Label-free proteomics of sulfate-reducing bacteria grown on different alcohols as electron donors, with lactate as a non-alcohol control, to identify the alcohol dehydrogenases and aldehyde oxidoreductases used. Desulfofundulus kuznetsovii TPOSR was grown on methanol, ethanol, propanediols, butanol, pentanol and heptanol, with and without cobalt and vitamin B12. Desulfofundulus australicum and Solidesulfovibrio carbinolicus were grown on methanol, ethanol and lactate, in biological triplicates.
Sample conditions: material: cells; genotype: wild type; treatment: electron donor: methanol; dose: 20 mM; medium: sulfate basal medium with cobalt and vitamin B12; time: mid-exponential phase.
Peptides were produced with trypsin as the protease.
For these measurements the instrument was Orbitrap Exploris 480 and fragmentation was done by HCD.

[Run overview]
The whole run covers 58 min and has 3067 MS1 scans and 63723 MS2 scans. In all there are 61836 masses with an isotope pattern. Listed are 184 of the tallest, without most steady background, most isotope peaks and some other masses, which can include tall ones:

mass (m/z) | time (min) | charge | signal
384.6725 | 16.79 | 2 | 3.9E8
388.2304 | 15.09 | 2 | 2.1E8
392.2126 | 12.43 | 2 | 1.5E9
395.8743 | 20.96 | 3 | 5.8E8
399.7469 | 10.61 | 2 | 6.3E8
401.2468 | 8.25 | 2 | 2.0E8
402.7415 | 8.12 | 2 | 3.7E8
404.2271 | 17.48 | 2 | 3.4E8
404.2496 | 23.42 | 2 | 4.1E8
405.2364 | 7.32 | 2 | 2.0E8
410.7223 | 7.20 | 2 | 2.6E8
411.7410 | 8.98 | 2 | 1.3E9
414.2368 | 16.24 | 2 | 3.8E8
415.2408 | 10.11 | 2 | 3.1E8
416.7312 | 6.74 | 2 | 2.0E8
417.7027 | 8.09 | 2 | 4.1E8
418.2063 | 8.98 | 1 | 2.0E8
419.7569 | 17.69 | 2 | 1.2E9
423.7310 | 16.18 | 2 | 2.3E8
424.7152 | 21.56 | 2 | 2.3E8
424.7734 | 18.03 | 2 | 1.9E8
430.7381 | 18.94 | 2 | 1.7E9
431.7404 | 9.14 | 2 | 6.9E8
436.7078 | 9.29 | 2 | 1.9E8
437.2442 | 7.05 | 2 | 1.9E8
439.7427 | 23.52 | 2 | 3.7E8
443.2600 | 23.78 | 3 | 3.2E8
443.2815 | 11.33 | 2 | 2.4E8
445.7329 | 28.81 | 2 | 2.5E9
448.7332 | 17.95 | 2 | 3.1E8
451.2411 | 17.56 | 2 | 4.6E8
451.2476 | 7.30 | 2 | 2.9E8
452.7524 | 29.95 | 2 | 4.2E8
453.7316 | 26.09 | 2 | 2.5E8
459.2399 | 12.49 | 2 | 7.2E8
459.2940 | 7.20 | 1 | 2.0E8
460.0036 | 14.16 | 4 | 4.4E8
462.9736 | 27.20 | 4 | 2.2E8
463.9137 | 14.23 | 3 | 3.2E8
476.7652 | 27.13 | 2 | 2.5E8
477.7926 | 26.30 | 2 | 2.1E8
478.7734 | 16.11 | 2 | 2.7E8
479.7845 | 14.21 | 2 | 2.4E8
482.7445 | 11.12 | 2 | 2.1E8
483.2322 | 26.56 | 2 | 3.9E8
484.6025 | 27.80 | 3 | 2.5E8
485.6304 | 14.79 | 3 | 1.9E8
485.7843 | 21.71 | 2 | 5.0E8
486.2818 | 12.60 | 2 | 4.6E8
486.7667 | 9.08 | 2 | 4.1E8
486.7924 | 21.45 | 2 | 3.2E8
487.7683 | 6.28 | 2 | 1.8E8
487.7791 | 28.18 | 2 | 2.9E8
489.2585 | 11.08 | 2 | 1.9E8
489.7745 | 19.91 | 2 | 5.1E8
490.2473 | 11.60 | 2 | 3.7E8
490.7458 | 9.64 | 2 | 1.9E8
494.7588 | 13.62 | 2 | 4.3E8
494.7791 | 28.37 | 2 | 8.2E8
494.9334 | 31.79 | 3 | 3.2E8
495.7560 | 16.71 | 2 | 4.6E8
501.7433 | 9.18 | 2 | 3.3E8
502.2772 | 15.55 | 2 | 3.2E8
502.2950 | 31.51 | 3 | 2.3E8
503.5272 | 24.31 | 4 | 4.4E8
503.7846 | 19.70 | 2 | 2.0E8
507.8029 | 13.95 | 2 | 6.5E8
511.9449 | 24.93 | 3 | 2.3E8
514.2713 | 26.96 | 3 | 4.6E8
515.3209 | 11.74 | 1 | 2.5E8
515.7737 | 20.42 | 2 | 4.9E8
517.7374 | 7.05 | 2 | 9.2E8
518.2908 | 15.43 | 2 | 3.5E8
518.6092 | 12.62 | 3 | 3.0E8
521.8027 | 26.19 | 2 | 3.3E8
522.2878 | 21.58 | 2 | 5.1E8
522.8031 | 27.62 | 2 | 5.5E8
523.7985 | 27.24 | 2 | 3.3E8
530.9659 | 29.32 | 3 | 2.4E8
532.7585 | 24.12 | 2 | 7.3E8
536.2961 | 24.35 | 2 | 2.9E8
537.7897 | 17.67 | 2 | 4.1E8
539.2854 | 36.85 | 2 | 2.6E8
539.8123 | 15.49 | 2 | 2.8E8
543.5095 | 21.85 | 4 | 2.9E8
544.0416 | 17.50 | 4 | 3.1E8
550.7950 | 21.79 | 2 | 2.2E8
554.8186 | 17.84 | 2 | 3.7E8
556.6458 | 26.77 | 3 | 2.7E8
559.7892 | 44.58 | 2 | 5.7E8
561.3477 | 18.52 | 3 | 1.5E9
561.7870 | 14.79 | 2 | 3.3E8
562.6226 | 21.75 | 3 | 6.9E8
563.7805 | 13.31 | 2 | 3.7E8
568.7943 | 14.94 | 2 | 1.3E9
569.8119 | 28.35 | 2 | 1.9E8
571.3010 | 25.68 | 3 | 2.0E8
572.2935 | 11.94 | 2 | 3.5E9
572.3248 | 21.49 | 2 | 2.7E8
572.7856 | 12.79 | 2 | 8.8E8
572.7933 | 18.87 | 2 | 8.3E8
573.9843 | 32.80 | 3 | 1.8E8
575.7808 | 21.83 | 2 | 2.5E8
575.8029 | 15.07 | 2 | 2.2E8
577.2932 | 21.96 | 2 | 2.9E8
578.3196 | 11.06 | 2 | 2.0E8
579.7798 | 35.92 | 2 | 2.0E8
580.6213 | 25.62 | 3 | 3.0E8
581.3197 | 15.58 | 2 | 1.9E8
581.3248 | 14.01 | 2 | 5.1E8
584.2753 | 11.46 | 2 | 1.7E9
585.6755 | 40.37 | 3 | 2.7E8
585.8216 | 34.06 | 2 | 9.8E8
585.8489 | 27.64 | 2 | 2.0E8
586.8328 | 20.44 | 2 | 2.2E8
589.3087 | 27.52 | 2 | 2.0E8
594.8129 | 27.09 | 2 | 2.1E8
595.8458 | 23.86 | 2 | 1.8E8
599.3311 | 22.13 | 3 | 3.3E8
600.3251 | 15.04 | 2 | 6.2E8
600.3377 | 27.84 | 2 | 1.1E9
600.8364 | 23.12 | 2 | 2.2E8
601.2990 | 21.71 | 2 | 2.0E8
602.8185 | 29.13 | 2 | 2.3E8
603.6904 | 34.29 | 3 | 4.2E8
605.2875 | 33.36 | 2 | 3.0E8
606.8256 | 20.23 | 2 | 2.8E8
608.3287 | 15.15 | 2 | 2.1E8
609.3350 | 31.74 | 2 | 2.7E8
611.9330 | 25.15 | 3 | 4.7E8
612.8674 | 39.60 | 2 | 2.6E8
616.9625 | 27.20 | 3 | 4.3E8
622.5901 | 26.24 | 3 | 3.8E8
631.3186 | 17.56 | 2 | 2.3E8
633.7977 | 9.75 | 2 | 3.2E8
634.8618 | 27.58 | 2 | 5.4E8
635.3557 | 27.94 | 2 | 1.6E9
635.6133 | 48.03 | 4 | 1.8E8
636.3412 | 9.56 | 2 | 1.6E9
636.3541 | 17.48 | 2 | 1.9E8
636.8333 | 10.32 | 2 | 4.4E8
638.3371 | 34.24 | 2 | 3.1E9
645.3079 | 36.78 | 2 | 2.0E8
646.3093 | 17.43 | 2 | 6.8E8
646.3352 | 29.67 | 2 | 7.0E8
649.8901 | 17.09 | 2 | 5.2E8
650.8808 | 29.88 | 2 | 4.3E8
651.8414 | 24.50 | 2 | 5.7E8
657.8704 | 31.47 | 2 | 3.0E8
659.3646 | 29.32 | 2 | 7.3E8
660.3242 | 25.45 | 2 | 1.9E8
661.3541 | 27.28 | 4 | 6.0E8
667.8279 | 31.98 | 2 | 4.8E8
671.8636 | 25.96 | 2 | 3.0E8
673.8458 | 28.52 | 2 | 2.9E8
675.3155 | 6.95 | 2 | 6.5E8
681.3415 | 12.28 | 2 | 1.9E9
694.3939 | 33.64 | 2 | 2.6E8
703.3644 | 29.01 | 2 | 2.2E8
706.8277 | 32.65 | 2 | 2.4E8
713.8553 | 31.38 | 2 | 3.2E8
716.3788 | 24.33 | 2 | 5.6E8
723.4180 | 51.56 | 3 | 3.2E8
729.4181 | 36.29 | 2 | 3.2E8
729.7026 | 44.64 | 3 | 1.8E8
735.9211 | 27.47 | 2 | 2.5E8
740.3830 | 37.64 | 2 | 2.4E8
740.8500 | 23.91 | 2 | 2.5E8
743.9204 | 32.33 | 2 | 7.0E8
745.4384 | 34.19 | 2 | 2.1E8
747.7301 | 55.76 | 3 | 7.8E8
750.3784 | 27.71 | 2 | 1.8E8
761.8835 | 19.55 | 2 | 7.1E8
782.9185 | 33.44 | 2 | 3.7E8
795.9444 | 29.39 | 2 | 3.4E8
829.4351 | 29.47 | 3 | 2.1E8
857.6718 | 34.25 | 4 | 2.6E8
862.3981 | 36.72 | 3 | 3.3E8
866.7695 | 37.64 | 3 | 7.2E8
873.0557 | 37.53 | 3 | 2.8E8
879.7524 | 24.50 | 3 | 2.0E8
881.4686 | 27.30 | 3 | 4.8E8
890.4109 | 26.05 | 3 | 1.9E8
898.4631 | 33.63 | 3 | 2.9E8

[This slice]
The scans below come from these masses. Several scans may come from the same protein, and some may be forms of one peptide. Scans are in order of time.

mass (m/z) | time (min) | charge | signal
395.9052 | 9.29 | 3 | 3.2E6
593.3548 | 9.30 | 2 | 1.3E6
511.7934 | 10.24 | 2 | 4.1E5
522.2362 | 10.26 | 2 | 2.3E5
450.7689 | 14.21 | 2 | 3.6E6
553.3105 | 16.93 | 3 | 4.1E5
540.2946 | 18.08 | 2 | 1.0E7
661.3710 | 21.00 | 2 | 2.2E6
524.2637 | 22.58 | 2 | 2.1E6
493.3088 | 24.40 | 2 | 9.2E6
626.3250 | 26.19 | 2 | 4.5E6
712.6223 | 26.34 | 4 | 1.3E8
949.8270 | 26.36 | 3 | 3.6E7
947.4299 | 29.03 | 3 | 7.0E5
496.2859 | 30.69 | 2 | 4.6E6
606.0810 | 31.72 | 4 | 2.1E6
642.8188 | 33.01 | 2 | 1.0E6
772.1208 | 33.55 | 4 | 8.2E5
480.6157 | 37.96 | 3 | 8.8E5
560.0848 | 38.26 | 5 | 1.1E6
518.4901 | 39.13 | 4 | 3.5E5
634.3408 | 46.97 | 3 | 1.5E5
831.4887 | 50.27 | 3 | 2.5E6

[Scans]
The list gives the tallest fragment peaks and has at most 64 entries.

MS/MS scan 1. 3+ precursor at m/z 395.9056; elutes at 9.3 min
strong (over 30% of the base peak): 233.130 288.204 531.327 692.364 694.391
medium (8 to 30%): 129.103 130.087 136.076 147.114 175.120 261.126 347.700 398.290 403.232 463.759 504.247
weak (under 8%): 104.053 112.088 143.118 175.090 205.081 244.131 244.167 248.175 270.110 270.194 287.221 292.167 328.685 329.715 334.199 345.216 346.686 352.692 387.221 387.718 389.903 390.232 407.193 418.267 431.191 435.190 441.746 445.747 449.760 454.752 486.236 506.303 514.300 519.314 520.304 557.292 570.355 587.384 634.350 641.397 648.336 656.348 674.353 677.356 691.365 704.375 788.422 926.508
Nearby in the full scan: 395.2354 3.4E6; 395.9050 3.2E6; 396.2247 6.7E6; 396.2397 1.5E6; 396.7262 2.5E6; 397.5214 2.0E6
Ions assigned:
147.114,y1 +K
418.267,y4 +TGI
519.314,y5 +T
634.350,y6 +D
691.365,y7 +G
788.422,y8 +P
270.194,b2 +RL
398.290,b3 +K
248.175,b4++ +P
334.199,b6++ +GD
926.508,b9 +TTG
463.759,b9++
520.304,b10++ +I
129.103,y1-H2O
130.087,y1-NH3
449.760,y9-H2O++
506.303,y10-H2O++
454.752,b9-H2O++
389.903,precursor-H2O+++
390.232,precursor-NH3+++
112.088,immonium R-NH3
Candidates: {"RLKPGDTTGIK": "99%"}

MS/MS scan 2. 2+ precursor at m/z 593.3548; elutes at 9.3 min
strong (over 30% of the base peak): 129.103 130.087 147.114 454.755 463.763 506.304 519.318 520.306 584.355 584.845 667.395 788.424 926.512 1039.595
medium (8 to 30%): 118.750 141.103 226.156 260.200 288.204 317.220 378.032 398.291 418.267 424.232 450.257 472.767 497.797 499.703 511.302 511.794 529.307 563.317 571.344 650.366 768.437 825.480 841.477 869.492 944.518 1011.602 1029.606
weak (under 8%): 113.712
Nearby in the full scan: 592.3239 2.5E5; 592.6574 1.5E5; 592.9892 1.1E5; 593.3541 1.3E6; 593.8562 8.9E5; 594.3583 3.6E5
The same neutral mass as scan 1, at another charge and at about the same time. Shared peaks include that scan's b3, b9, b9++, b10++, y1, y4, y5 and y8.
Ions assigned:
147.114,y1 +K
260.200,y2 +I
317.220,y3 +G
418.267,y4 +T
519.318,y5 +T
788.424,y8 +PGD
1029.606,y10 +LK
398.291,b3 +RLK
667.395,b6 +PGD
768.437,b7 +T
869.492,b8 +T
926.512,b9 +G
463.763,b9++
1039.595,b10 +I
520.306,b10++
129.103,y1-H2O
130.087,y1-NH3
450.257,y9-NH3++
1011.602,y10-H2O
506.304,y10-H2O++
650.366,b6-NH3
454.755,b9-H2O++
511.302,b10-H2O++
511.794,b10-NH3++
584.355,precursor-H2O++
584.845,precursor-NH3++
226.156,internal-KP
Candidates: {"RLKPGDTTGIK": "99%"}

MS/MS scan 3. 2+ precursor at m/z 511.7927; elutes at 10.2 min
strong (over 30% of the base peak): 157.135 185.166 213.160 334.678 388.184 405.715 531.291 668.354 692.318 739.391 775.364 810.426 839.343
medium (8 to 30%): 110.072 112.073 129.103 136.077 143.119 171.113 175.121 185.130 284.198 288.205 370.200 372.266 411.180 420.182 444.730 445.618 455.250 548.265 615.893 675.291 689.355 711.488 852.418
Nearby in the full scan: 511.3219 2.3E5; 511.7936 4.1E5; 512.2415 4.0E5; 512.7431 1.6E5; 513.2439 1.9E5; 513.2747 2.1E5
Ions assigned:
175.121,y1 +R
288.205,y2 +I
531.291,y5 +GGE
668.354,y6 +H
334.678,y6++
739.391,y7 +A
370.200,y7++
810.426,y8 +A
405.715,y8++
455.250,y9++ +V
213.160,b2 +IV
284.198,b3 +A
185.166,a2
143.119,internal-VA-CO
171.113,internal-VA
110.072,immonium H
Candidates: {"IVAAHGGEIR": "99%"}

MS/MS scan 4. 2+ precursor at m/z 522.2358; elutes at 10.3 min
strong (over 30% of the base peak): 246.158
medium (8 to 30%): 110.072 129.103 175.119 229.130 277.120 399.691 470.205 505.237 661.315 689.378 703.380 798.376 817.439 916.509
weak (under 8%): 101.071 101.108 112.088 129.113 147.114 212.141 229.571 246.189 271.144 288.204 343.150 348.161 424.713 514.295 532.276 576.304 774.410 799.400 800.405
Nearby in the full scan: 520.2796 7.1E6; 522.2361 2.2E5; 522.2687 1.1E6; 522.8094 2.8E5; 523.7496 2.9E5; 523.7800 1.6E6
Ions assigned:
175.119,y1 +R
288.204,y2 +I
532.276,y4 +DE
661.315,y5 +E
798.376,y6 +H
399.691,y6++
110.072,immonium H
112.088,immonium R-NH3
129.113,immonium R
Candidates: {"NMHEDEIR": "99%"}

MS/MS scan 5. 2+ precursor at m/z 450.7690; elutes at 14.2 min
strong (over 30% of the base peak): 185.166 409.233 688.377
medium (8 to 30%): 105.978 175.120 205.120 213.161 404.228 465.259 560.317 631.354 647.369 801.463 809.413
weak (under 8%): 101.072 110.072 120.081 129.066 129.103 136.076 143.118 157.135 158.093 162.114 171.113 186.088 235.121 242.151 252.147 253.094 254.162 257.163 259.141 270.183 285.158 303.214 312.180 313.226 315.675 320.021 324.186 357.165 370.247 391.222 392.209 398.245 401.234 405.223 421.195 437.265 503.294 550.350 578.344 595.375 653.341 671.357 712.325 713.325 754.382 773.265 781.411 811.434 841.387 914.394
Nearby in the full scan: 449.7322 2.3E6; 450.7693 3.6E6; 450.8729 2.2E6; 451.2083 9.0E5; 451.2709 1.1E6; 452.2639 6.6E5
Ions assigned:
175.120,y1 +R
404.228,y4 +GAT
503.294,y5 +V
560.317,y6 +G
631.354,y7 +A
688.377,y8 +G
801.463,y9 +L
401.234,y9++
213.161,b2 +VL
270.183,b3 +G
398.245,b5 +AG
158.093,y1-NH3
259.141,y2-NH3
671.357,y8-NH3
185.166,a2
370.247,a5
101.072,internal-GA-CO
129.066,internal-GA
143.118,internal-LG-CO
171.113,internal-LG
186.088,internal-GAG
242.151,internal-LGA
285.158,internal-GAGV
Candidates: {"VLGAGVGATR": "99%"}

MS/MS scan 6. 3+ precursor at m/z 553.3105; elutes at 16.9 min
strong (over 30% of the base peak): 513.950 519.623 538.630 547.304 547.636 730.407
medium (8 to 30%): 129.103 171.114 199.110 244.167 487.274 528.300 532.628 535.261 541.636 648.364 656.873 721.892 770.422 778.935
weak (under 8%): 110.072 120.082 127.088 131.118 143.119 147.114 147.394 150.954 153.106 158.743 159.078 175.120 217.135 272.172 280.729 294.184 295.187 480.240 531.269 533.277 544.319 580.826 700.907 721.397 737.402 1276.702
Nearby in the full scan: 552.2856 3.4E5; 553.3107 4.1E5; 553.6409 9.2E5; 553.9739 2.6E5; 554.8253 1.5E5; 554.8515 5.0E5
Ions assigned:
175.120,y1 +R
272.172,y2 +P
528.300,y9++
656.873,y11++ +TR
730.407,y12++ +F
487.274,y12+++
778.935,y13++ +P
519.623,y13+++
199.110,b2 +TP
480.240,b8++
648.364,y11-NH3++
721.397,y12-H2O++
721.892,y12-NH3++
770.422,y13-NH3++
171.114,a2
547.304,precursor-H2O+++
547.636,precursor-NH3+++
120.082,immonium F
Candidates: {"TPFTRPQMATVRPR": "90%"}

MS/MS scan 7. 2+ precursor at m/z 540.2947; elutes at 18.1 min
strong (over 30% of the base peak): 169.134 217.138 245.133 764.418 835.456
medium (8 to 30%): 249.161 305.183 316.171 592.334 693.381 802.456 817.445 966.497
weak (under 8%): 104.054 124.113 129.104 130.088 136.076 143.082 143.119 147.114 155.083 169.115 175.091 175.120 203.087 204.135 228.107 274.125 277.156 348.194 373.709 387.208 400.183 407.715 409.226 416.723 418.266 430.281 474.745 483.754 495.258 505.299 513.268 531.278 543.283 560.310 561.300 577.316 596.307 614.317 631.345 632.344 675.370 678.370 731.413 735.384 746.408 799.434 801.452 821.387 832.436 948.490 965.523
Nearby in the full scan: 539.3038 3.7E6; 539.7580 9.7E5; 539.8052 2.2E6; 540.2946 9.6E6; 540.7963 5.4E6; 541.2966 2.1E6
Ions assigned:
147.114,y1 +K
204.135,y2 +G
305.183,y3 +T
418.266,y4 +L
505.299,y5 +S
592.334,y6 +S
693.381,y7 +T
764.418,y8 +A
835.456,y9 +A
966.497,y10 +M
483.754,y10++
245.133,b2 +LM
316.171,b3 +A
387.208,b4 +A
129.104,y1-H2O
130.088,y1-NH3
675.370,y7-H2O
746.408,y8-H2O
373.709,y8-H2O++
817.445,y9-H2O
409.226,y9-H2O++
948.490,y10-H2O
474.745,y10-H2O++
217.138,a2
143.082,internal-AA
175.091,internal-MA-CO
203.087,internal-MA
274.125,internal-MAA
104.054,immonium M
Candidates: {"LMAATSSLTGK": "99%"}

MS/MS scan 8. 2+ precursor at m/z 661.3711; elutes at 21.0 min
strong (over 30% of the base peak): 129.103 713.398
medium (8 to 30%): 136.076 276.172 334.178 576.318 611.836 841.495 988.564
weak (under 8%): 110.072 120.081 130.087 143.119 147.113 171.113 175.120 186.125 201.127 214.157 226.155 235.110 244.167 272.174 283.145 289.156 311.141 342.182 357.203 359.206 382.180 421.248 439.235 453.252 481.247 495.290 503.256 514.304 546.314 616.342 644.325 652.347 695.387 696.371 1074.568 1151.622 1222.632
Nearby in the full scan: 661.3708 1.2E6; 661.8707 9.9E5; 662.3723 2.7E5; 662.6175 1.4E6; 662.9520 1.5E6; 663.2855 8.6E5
Ions assigned:
175.120,y1 +R
359.206,y3 +PS
503.256,y5 +GS
616.342,y6 +I
713.398,y7 +P
357.203,y7++
841.495,y8 +K
421.248,y8++
988.564,y9 +F
1151.622,y10 +Y
576.318,y10++
611.836,y11++ +A
171.113,b2 +VA
334.178,b3 +Y
481.247,b4 +F
342.182,y3-NH3
695.387,y7-H2O
696.371,y7-NH3
143.119,a2
453.252,a4
226.155,internal-KP
235.110,internal-AY
276.172,internal-FK
283.145,internal-YF-CO
311.141,internal-YF
382.180,internal-AYF
439.235,internal-YFK
120.081,immonium F
136.076,immonium Y
Candidates: {"VAYFKPIGSPSR": "99%"}

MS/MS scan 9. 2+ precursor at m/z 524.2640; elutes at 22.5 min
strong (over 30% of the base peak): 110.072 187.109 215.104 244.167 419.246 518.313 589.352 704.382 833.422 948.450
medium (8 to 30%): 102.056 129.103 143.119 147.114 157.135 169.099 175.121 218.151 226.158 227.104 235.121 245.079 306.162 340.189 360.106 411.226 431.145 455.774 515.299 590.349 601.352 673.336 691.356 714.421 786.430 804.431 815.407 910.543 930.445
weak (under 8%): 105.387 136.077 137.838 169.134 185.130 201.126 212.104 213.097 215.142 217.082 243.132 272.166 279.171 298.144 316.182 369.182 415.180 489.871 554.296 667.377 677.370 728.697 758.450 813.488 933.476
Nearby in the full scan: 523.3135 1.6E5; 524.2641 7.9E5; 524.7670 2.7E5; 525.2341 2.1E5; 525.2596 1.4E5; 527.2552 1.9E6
Ions assigned:
175.121,y1 +R
306.162,y2 +M
419.246,y3 +L
518.313,y4 +V
589.352,y5 +A
704.382,y6 +D
833.422,y7 +E
948.450,y8 +D
215.104,b2 +VD
815.407,y7-H2O
930.445,y8-H2O
187.109,a2
217.082,internal-DE-CO
245.079,internal-DE
360.106,internal-DED
431.145,internal-DEDA
102.056,immonium E
Candidates: {"VDEDAVLMR": "99%"}

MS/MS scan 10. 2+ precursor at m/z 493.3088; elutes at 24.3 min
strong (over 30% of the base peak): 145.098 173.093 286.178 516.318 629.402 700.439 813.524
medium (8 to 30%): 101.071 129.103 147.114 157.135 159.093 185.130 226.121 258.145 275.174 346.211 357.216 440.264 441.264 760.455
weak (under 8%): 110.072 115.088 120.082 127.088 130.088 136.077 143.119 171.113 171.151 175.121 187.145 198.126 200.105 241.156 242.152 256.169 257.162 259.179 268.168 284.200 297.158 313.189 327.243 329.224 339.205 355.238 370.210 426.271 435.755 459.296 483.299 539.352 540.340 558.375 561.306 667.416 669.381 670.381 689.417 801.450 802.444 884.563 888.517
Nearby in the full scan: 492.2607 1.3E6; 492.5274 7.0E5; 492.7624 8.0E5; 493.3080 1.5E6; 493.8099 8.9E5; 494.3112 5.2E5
Ions assigned:
147.114,y1 +K
275.174,y2 +Q
346.211,y3 +A
459.296,y4 +L
516.318,y5 +G
629.402,y6 +L
700.439,y7 +A
813.524,y8 +L
884.563,y9 +A
173.093,b2 +TA
286.178,b3 +L
357.216,b4 +A
129.103,y1-H2O
130.088,y1-NH3
257.162,y2-H2O
258.145,y2-NH3
268.168,b3-H2O
339.205,b4-H2O
145.098,a2
143.119,internal-LG-CO
157.135,internal-AL-CO
171.113,internal-LG
185.130,internal-AL
200.105,internal-AQ
242.152,internal-ALG
256.169,internal-ALA
284.200,internal-LGL
313.189,internal-LAQ
355.238,internal-LALG
370.210,internal-GLAQ
101.071,immonium Q
Candidates: {"TALALGLAQK": "99%"}

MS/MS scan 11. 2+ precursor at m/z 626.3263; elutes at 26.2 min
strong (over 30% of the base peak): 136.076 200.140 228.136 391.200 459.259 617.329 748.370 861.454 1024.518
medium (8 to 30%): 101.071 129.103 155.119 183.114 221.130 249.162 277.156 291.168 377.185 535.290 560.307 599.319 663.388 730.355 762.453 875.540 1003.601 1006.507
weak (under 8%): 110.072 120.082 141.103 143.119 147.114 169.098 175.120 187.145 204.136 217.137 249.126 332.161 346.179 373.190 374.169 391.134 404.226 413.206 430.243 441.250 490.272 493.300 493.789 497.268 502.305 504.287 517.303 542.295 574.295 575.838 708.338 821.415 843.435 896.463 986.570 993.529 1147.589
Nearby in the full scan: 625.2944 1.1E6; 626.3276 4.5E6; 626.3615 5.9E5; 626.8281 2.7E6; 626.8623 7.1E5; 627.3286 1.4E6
Ions assigned:
147.114,y1 +K
204.136,y2 +G
291.168,y3 +S
459.259,y5 +PA
560.307,y6 +T
617.329,y7 +G
748.370,y8 +M
861.454,y9 +I
1024.518,y10 +Y
228.136,b2 +NL
391.200,b3 +Y
504.287,b4 +I
129.103,y1-H2O
441.250,y5-H2O
542.295,y6-H2O
599.319,y7-H2O
730.355,y8-H2O
1006.507,y10-H2O
373.190,b3-H2O
374.169,b3-NH3
200.140,a2
141.103,internal-PA-CO
169.098,internal-PA
249.162,internal-LY-CO
277.156,internal-LY
136.076,immonium Y
Candidates: {"NLYIMGTPASGK": "99%"}
Apparently also in the isolation window: TFQIVKPFGSK (2+, m/z 626.36): b2 249.126, b3 377.185, b4 490.272, y5 535.290, y6 663.388, y7 762.453, y8 875.540, y9 1003.601

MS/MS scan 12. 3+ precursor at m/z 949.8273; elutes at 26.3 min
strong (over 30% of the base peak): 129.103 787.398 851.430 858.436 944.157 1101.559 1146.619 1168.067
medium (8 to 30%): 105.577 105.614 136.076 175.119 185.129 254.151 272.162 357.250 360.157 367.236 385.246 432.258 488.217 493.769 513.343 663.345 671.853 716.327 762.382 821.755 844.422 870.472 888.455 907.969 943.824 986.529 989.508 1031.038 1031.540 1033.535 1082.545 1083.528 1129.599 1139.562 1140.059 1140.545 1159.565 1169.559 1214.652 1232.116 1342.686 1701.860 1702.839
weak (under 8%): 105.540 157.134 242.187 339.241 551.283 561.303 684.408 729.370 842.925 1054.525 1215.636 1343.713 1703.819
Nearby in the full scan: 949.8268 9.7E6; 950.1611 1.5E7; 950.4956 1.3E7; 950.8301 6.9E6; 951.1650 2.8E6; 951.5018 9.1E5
Ions assigned: no ion series assigned
Candidates: unidentified

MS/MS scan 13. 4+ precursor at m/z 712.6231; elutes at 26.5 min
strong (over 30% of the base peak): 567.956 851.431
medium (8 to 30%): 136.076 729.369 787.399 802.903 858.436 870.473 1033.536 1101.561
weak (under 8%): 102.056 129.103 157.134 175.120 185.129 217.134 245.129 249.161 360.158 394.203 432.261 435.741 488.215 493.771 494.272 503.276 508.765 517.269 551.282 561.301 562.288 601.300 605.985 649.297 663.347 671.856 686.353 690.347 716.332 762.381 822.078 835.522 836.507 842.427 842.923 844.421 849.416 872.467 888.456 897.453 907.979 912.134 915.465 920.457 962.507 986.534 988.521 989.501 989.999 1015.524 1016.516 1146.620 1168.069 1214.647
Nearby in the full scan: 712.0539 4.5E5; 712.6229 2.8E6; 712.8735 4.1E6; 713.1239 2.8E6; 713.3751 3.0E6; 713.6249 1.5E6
Ions assigned:
690.347,y6
858.436,y8 +PA
915.465,y9 +G
1016.516,y10 +T
508.765,y10++
671.856,y14++
729.369,y15++ +D
601.300,y18+++ +RGM
129.103,y1-H2O
897.453,y9-H2O
663.347,y14-NH3++
907.979,b18-NH3++
Candidates: {"AM[+15.9949]VSRLSATIRGMDLAAATGPAM[+15.9949]PLDAK": "45%", "AMVSRLSATIRGM[+15.9949]DLAAATGPAM[+15.9949]PLDAK": "45%"}
Too few site-determining ions to place the modification firmly.

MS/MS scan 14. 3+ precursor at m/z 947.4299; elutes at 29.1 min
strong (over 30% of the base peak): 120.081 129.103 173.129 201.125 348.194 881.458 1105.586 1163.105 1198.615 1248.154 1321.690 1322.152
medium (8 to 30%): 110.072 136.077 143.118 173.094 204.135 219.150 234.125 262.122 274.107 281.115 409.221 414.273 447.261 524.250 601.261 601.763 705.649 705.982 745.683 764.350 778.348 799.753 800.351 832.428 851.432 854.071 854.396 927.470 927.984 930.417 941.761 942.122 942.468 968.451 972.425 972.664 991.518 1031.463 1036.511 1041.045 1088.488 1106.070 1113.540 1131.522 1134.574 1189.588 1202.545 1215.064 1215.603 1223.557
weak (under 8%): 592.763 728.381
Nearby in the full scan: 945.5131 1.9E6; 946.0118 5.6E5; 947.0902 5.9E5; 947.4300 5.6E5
Ions assigned: no ion series assigned
Candidates: no confident match

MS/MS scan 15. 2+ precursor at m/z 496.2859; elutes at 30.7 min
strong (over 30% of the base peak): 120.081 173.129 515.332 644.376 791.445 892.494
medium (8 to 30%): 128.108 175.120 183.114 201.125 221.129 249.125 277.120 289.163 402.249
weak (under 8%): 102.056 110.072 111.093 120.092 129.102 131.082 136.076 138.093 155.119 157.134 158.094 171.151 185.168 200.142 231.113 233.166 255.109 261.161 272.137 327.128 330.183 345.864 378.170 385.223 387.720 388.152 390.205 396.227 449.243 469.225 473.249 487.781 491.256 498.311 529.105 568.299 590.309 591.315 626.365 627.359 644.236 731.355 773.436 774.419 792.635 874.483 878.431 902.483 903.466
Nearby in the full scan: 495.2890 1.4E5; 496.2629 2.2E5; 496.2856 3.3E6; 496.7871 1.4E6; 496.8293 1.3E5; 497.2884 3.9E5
Ions assigned:
175.120,y1 +R
289.163,y2 +N
402.249,y3 +L
515.332,y4 +L
644.376,y5 +E
791.445,y6 +F
396.227,y6++
892.494,y7 +T
201.125,b2 +VT
158.094,y1-NH3
272.137,y2-NH3
385.223,y3-NH3
498.311,y4-NH3
626.365,y5-H2O
773.436,y6-H2O
774.419,y6-NH3
874.483,y7-H2O
183.114,b2-H2O
330.183,b3-H2O
173.129,a2
221.129,internal-TF-CO
231.113,internal-TF-H2O
249.125,internal-TF
277.120,internal-FE
378.170,internal-TFE
390.205,internal-FEL
491.256,internal-TFEL
102.056,immonium E
120.081,immonium F
Candidates: {"VTFELLNR": "99%"}

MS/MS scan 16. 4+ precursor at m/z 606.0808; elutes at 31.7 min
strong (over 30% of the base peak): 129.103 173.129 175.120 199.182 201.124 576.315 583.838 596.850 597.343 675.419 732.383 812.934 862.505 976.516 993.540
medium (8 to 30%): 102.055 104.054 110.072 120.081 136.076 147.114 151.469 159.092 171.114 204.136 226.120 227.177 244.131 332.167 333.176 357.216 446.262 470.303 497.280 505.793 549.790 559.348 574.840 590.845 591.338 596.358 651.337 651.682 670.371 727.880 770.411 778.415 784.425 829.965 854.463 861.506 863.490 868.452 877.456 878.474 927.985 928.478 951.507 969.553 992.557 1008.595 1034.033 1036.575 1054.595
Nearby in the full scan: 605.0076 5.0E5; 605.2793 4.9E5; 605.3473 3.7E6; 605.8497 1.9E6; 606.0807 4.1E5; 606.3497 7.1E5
Ions assigned:
147.114,y1 +K
204.136,y2 +G
333.176,y3 +E
446.262,y4 +L
559.348,y5 +L
670.371,y12++
727.880,y13++ +D
784.425,y14++ +L
812.934,y15++ +G
877.456,y16++ +E
927.985,y17++ +T
976.516,y18++ +P
651.337,y18+++
1034.033,y19++ +D
732.383,y20+++ +K
227.177,b2 +LL
470.303,b4 +KD
854.463,b8
129.103,y1-H2O
969.553,y9-NH3
868.452,y16-H2O++
576.315,b11-H2O++
1036.575,b19-NH3++
199.182,a2
357.216,internal-LKD
102.055,immonium E
110.072,immonium H
928.478,y17++ isotope
Candidates: {"LLKDPTEGLDSHEALDKLLEGK": "99%"}

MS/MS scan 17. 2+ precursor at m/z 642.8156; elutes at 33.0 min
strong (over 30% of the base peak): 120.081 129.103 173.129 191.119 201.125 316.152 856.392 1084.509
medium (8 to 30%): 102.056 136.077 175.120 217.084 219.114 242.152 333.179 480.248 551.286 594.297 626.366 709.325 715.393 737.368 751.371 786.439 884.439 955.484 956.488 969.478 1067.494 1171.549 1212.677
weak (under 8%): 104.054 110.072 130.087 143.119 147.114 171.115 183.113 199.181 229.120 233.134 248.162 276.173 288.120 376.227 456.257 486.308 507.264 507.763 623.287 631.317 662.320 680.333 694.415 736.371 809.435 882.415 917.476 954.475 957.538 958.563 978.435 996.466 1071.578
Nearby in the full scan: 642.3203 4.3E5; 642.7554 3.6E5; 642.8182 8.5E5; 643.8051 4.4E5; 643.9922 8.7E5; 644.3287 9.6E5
Ions assigned:
147.114,y1 +K
248.162,y2 +T
507.264,y4 +MQ
594.297,y5 +S
709.325,y6 +D
856.392,y7 +F
969.478,y8 +I
1084.509,y9 +D
201.125,b2 +SI
316.152,b3 +D
129.103,y1-H2O
130.087,y1-NH3
183.113,b2-H2O
173.129,a2
229.120,internal-ID
104.054,immonium M
120.081,immonium F
Candidates: {"SIDIFDSMQTK": "99%"}

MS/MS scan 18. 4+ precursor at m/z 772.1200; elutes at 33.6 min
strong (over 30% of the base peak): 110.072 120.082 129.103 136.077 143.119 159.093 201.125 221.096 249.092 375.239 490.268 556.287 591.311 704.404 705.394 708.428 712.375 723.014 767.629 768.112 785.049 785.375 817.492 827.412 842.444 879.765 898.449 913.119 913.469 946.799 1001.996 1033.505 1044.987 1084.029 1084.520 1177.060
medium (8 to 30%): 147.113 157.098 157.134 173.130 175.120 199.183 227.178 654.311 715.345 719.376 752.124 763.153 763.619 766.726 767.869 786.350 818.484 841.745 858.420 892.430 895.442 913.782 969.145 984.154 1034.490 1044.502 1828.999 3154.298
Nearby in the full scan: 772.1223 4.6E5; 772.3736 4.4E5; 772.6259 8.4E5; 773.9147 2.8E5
Ions assigned: no ion series assigned
Candidates: unidentified

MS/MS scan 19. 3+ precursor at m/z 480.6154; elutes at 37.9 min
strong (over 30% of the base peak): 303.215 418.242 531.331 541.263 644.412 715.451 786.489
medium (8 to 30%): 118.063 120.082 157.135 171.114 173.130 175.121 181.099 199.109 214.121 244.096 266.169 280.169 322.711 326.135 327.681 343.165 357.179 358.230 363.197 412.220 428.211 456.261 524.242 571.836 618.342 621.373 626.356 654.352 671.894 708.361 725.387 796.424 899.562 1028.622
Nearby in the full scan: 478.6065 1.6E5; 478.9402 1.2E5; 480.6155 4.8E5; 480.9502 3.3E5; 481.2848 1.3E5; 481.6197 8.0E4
Ions assigned:
175.121,y1 +R
303.215,y2 +K
715.451,y6
358.230,y6++
786.489,y7 +A
654.352,b6
725.387,b7 +A
708.361,b7-NH3
626.356,a6
412.220,internal-VPQS
Candidates: {"IEVPQSAIDLAKR": "30%"}

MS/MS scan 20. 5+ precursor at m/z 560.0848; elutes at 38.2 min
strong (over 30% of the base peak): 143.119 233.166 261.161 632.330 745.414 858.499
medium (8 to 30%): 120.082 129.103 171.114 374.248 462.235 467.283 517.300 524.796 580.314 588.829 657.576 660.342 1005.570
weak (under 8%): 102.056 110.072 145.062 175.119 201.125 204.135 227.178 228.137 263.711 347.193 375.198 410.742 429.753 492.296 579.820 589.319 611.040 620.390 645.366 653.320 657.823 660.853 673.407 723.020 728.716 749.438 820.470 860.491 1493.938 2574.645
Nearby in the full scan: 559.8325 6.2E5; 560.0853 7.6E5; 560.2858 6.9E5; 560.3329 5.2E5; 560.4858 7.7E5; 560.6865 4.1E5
Ions assigned: no ion series assigned
Candidates: no confident match

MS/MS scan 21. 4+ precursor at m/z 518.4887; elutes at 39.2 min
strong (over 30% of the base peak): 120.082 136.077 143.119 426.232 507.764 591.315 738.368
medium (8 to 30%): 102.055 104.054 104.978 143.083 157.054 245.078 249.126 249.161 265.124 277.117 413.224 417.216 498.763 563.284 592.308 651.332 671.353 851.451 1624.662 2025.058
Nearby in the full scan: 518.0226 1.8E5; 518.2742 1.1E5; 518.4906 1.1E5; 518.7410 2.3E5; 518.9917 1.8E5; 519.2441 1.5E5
Ions assigned:
413.224,y3 +HTR
651.332,y5 +TH
738.368,y6 +S
851.451,y7 +L
426.232,y7++
507.764,y8++ +Y
417.216,y7-H2O++
498.763,y8-H2O++
563.284,y9-H2O++
102.055,a1
265.124,a2
245.078,internal-DE
249.126,internal-FE-CO
277.117,internal-FE
104.054,immonium M
120.082,immonium F
136.077,immonium Y
Candidates: {"EYLDEMFEYLSTHHTR": "90%"}

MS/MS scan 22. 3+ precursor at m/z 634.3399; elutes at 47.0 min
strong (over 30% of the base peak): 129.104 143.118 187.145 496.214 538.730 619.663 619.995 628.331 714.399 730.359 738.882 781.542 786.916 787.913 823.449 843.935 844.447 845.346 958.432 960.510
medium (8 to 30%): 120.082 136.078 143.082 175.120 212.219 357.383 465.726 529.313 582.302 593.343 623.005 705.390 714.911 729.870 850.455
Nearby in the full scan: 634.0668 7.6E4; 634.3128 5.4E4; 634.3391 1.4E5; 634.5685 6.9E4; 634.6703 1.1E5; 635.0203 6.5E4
Ions assigned: no ion series assigned
Candidates: not identified

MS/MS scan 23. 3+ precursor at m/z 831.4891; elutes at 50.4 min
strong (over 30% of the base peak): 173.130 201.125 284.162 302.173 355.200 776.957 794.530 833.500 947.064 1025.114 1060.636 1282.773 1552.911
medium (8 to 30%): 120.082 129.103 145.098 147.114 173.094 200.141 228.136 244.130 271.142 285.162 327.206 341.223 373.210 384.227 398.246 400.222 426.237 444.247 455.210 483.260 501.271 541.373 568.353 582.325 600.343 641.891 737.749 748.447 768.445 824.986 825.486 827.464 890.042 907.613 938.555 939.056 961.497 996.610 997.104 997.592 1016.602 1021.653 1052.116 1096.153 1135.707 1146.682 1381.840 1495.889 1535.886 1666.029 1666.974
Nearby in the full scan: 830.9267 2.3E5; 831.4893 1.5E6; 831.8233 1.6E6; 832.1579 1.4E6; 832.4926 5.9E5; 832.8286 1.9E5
Ions assigned:
147.114,y1 +K
541.373,y5
794.530,y7 +PR
907.613,y8 +I
1021.653,y9 +N
1135.707,y10 +N
568.353,y10++
1282.773,y11 +F
641.891,y11++
1381.840,y12 +V
1495.889,y13 +N
748.447,y13++
1552.911,y14 +G
776.957,y14++
833.500,y15++ +L
890.042,y16++ +L
947.064,y17++ +N
996.610,y18++ +V
1025.114,y19++ +G
1060.636,y20++ +A
1096.153,y21++ +A
1146.682,y22++ +T
201.125,b2 +SL
302.173,b3 +T
373.210,b4 +A
444.247,b5 +A
501.271,b6 +G
600.343,b7 +V
827.464,b9 +NL
129.103,y1-H2O
200.141,y2-H2O
1535.886,y14-NH3
768.445,y14-NH3++
824.986,y15-NH3++
938.555,y17-NH3++
1016.602,y19-NH3++
1052.116,y20-NH3++
284.162,b3-H2O
355.200,b4-H2O
426.237,b5-H2O
483.260,b6-H2O
582.325,b7-H2O
173.130,a2
825.486,precursor-H2O+++
145.098,internal-TA-CO
173.094,internal-TA
228.136,internal-NL
244.130,internal-TAA
271.142,internal-GVN
327.206,internal-VNL
341.223,internal-NLL
384.227,internal-GVNL
398.246,internal-NLLG
120.082,immonium F
939.056,y17-NH3++ isotope
997.104,y18++ isotope
Candidates: {"SLTAAGVNLLGNVFNNIPRPLLAK": "99%"}

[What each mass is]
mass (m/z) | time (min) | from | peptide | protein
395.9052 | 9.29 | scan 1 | RLKPGDTTGIK | DRTGG domain-containing protein (A0A1M6EMC6)
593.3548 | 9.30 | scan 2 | RLKPGDTTGIK | DRTGG domain-containing protein (A0A1M6EMC6)
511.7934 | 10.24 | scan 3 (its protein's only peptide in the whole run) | IVAAHGGEIR | histidine kinase (A0A4P6I0T9) (rests on one peptide)
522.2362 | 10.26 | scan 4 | NMHEDEIR | Transcriptional regulator (A0A4P6HPP5)
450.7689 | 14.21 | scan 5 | VLGAGVGATR | Electron transfer flavoprotein alpha subunit apoprotein (A0A1M4ULY6)
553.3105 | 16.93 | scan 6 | TPFTRPQMATVRPR | Electron transfer flavoprotein alpha subunit apoprotein (A0A1M4ULY6)
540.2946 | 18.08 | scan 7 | LMAATSSLTGK | FmdB family transcriptional regulator (A0A4P6HQ48)
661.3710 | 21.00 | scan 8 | VAYFKPIGSPSR | DRTGG domain-containing protein (A0A1M6EMC6)
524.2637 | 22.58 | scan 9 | VDEDAVLMR | a variant or close relative of DRTGG domain-containing protein (A0A1M6EMC6)
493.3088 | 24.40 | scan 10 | TALALGLAQK | DRTGG domain-containing protein (A0A1M6EMC6)
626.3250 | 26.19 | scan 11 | NLYIMGTPASGK | DRTGG domain-containing protein (A0A1M6EMC6)
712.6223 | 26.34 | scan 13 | AM[+15.9949]VSRLSATIRGMDLAAATGPAM[+15.9949]PLDAK (site uncertain) | Transcriptional regulator (A0A4P6HPP5)
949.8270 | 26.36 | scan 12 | unknown | -
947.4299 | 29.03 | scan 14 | unknown | -
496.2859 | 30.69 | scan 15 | VTFELLNR | Electron transfer flavoprotein alpha subunit apoprotein (A0A1M4ULY6)
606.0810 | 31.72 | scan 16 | LLKDPTEGLDSHEALDKLLEGK | Uncharacterized protein (A0A4P6HNH2)
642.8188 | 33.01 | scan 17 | SIDIFDSMQTK | Uncharacterized protein (A0A4P6HNH2)
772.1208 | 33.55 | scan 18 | unknown | -
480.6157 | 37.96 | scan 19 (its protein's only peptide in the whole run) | IEVPQSAIDLAKR (only a guess) | Lysozyme (A0A4P6HJR1), if the peptide is right (rests on one peptide)
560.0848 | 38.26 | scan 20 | unknown | -
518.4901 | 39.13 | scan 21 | EYLDEMFEYLSTHHTR | Uncharacterized protein (A0A4P6HNH2)
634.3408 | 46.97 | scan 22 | unknown | -
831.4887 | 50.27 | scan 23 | SLTAAGVNLLGNVFNNIPRPLLAK | DRTGG domain-containing protein (A0A1M6EMC6)

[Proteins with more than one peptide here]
- Scans 1, 2, 8, 9, 10, 11 and 23: 6 peptides of DRTGG domain-containing protein (SAMN02745219_01242, A0A1M6EMC6, Desulfofundulus thermosubterraneus) or of its close relatives.
- Scans 4 and 13: 2 peptides of Transcriptional regulator (C3Y92_19325, A0A4P6HPP5, Solidesulfovibrio carbinolicus). These scans cover residues 20-55 of its 131 residues.
- Scans 5, 6 and 15: 3 peptides of Electron transfer flavoprotein alpha subunit apoprotein (SAMN02745218_00505, A0A1M4ULY6, Desulfofundulus australicus). These scans cover residues 23-30, 153-166 and 238-247 of its 335 residues.
- Scans 16, 17 and 21: 3 peptides of Uncharacterized protein (C3Y92_15805, A0A4P6HNH2, Solidesulfovibrio carbinolicus). These scans cover residues 49-75 and 116-137 of its 315 residues.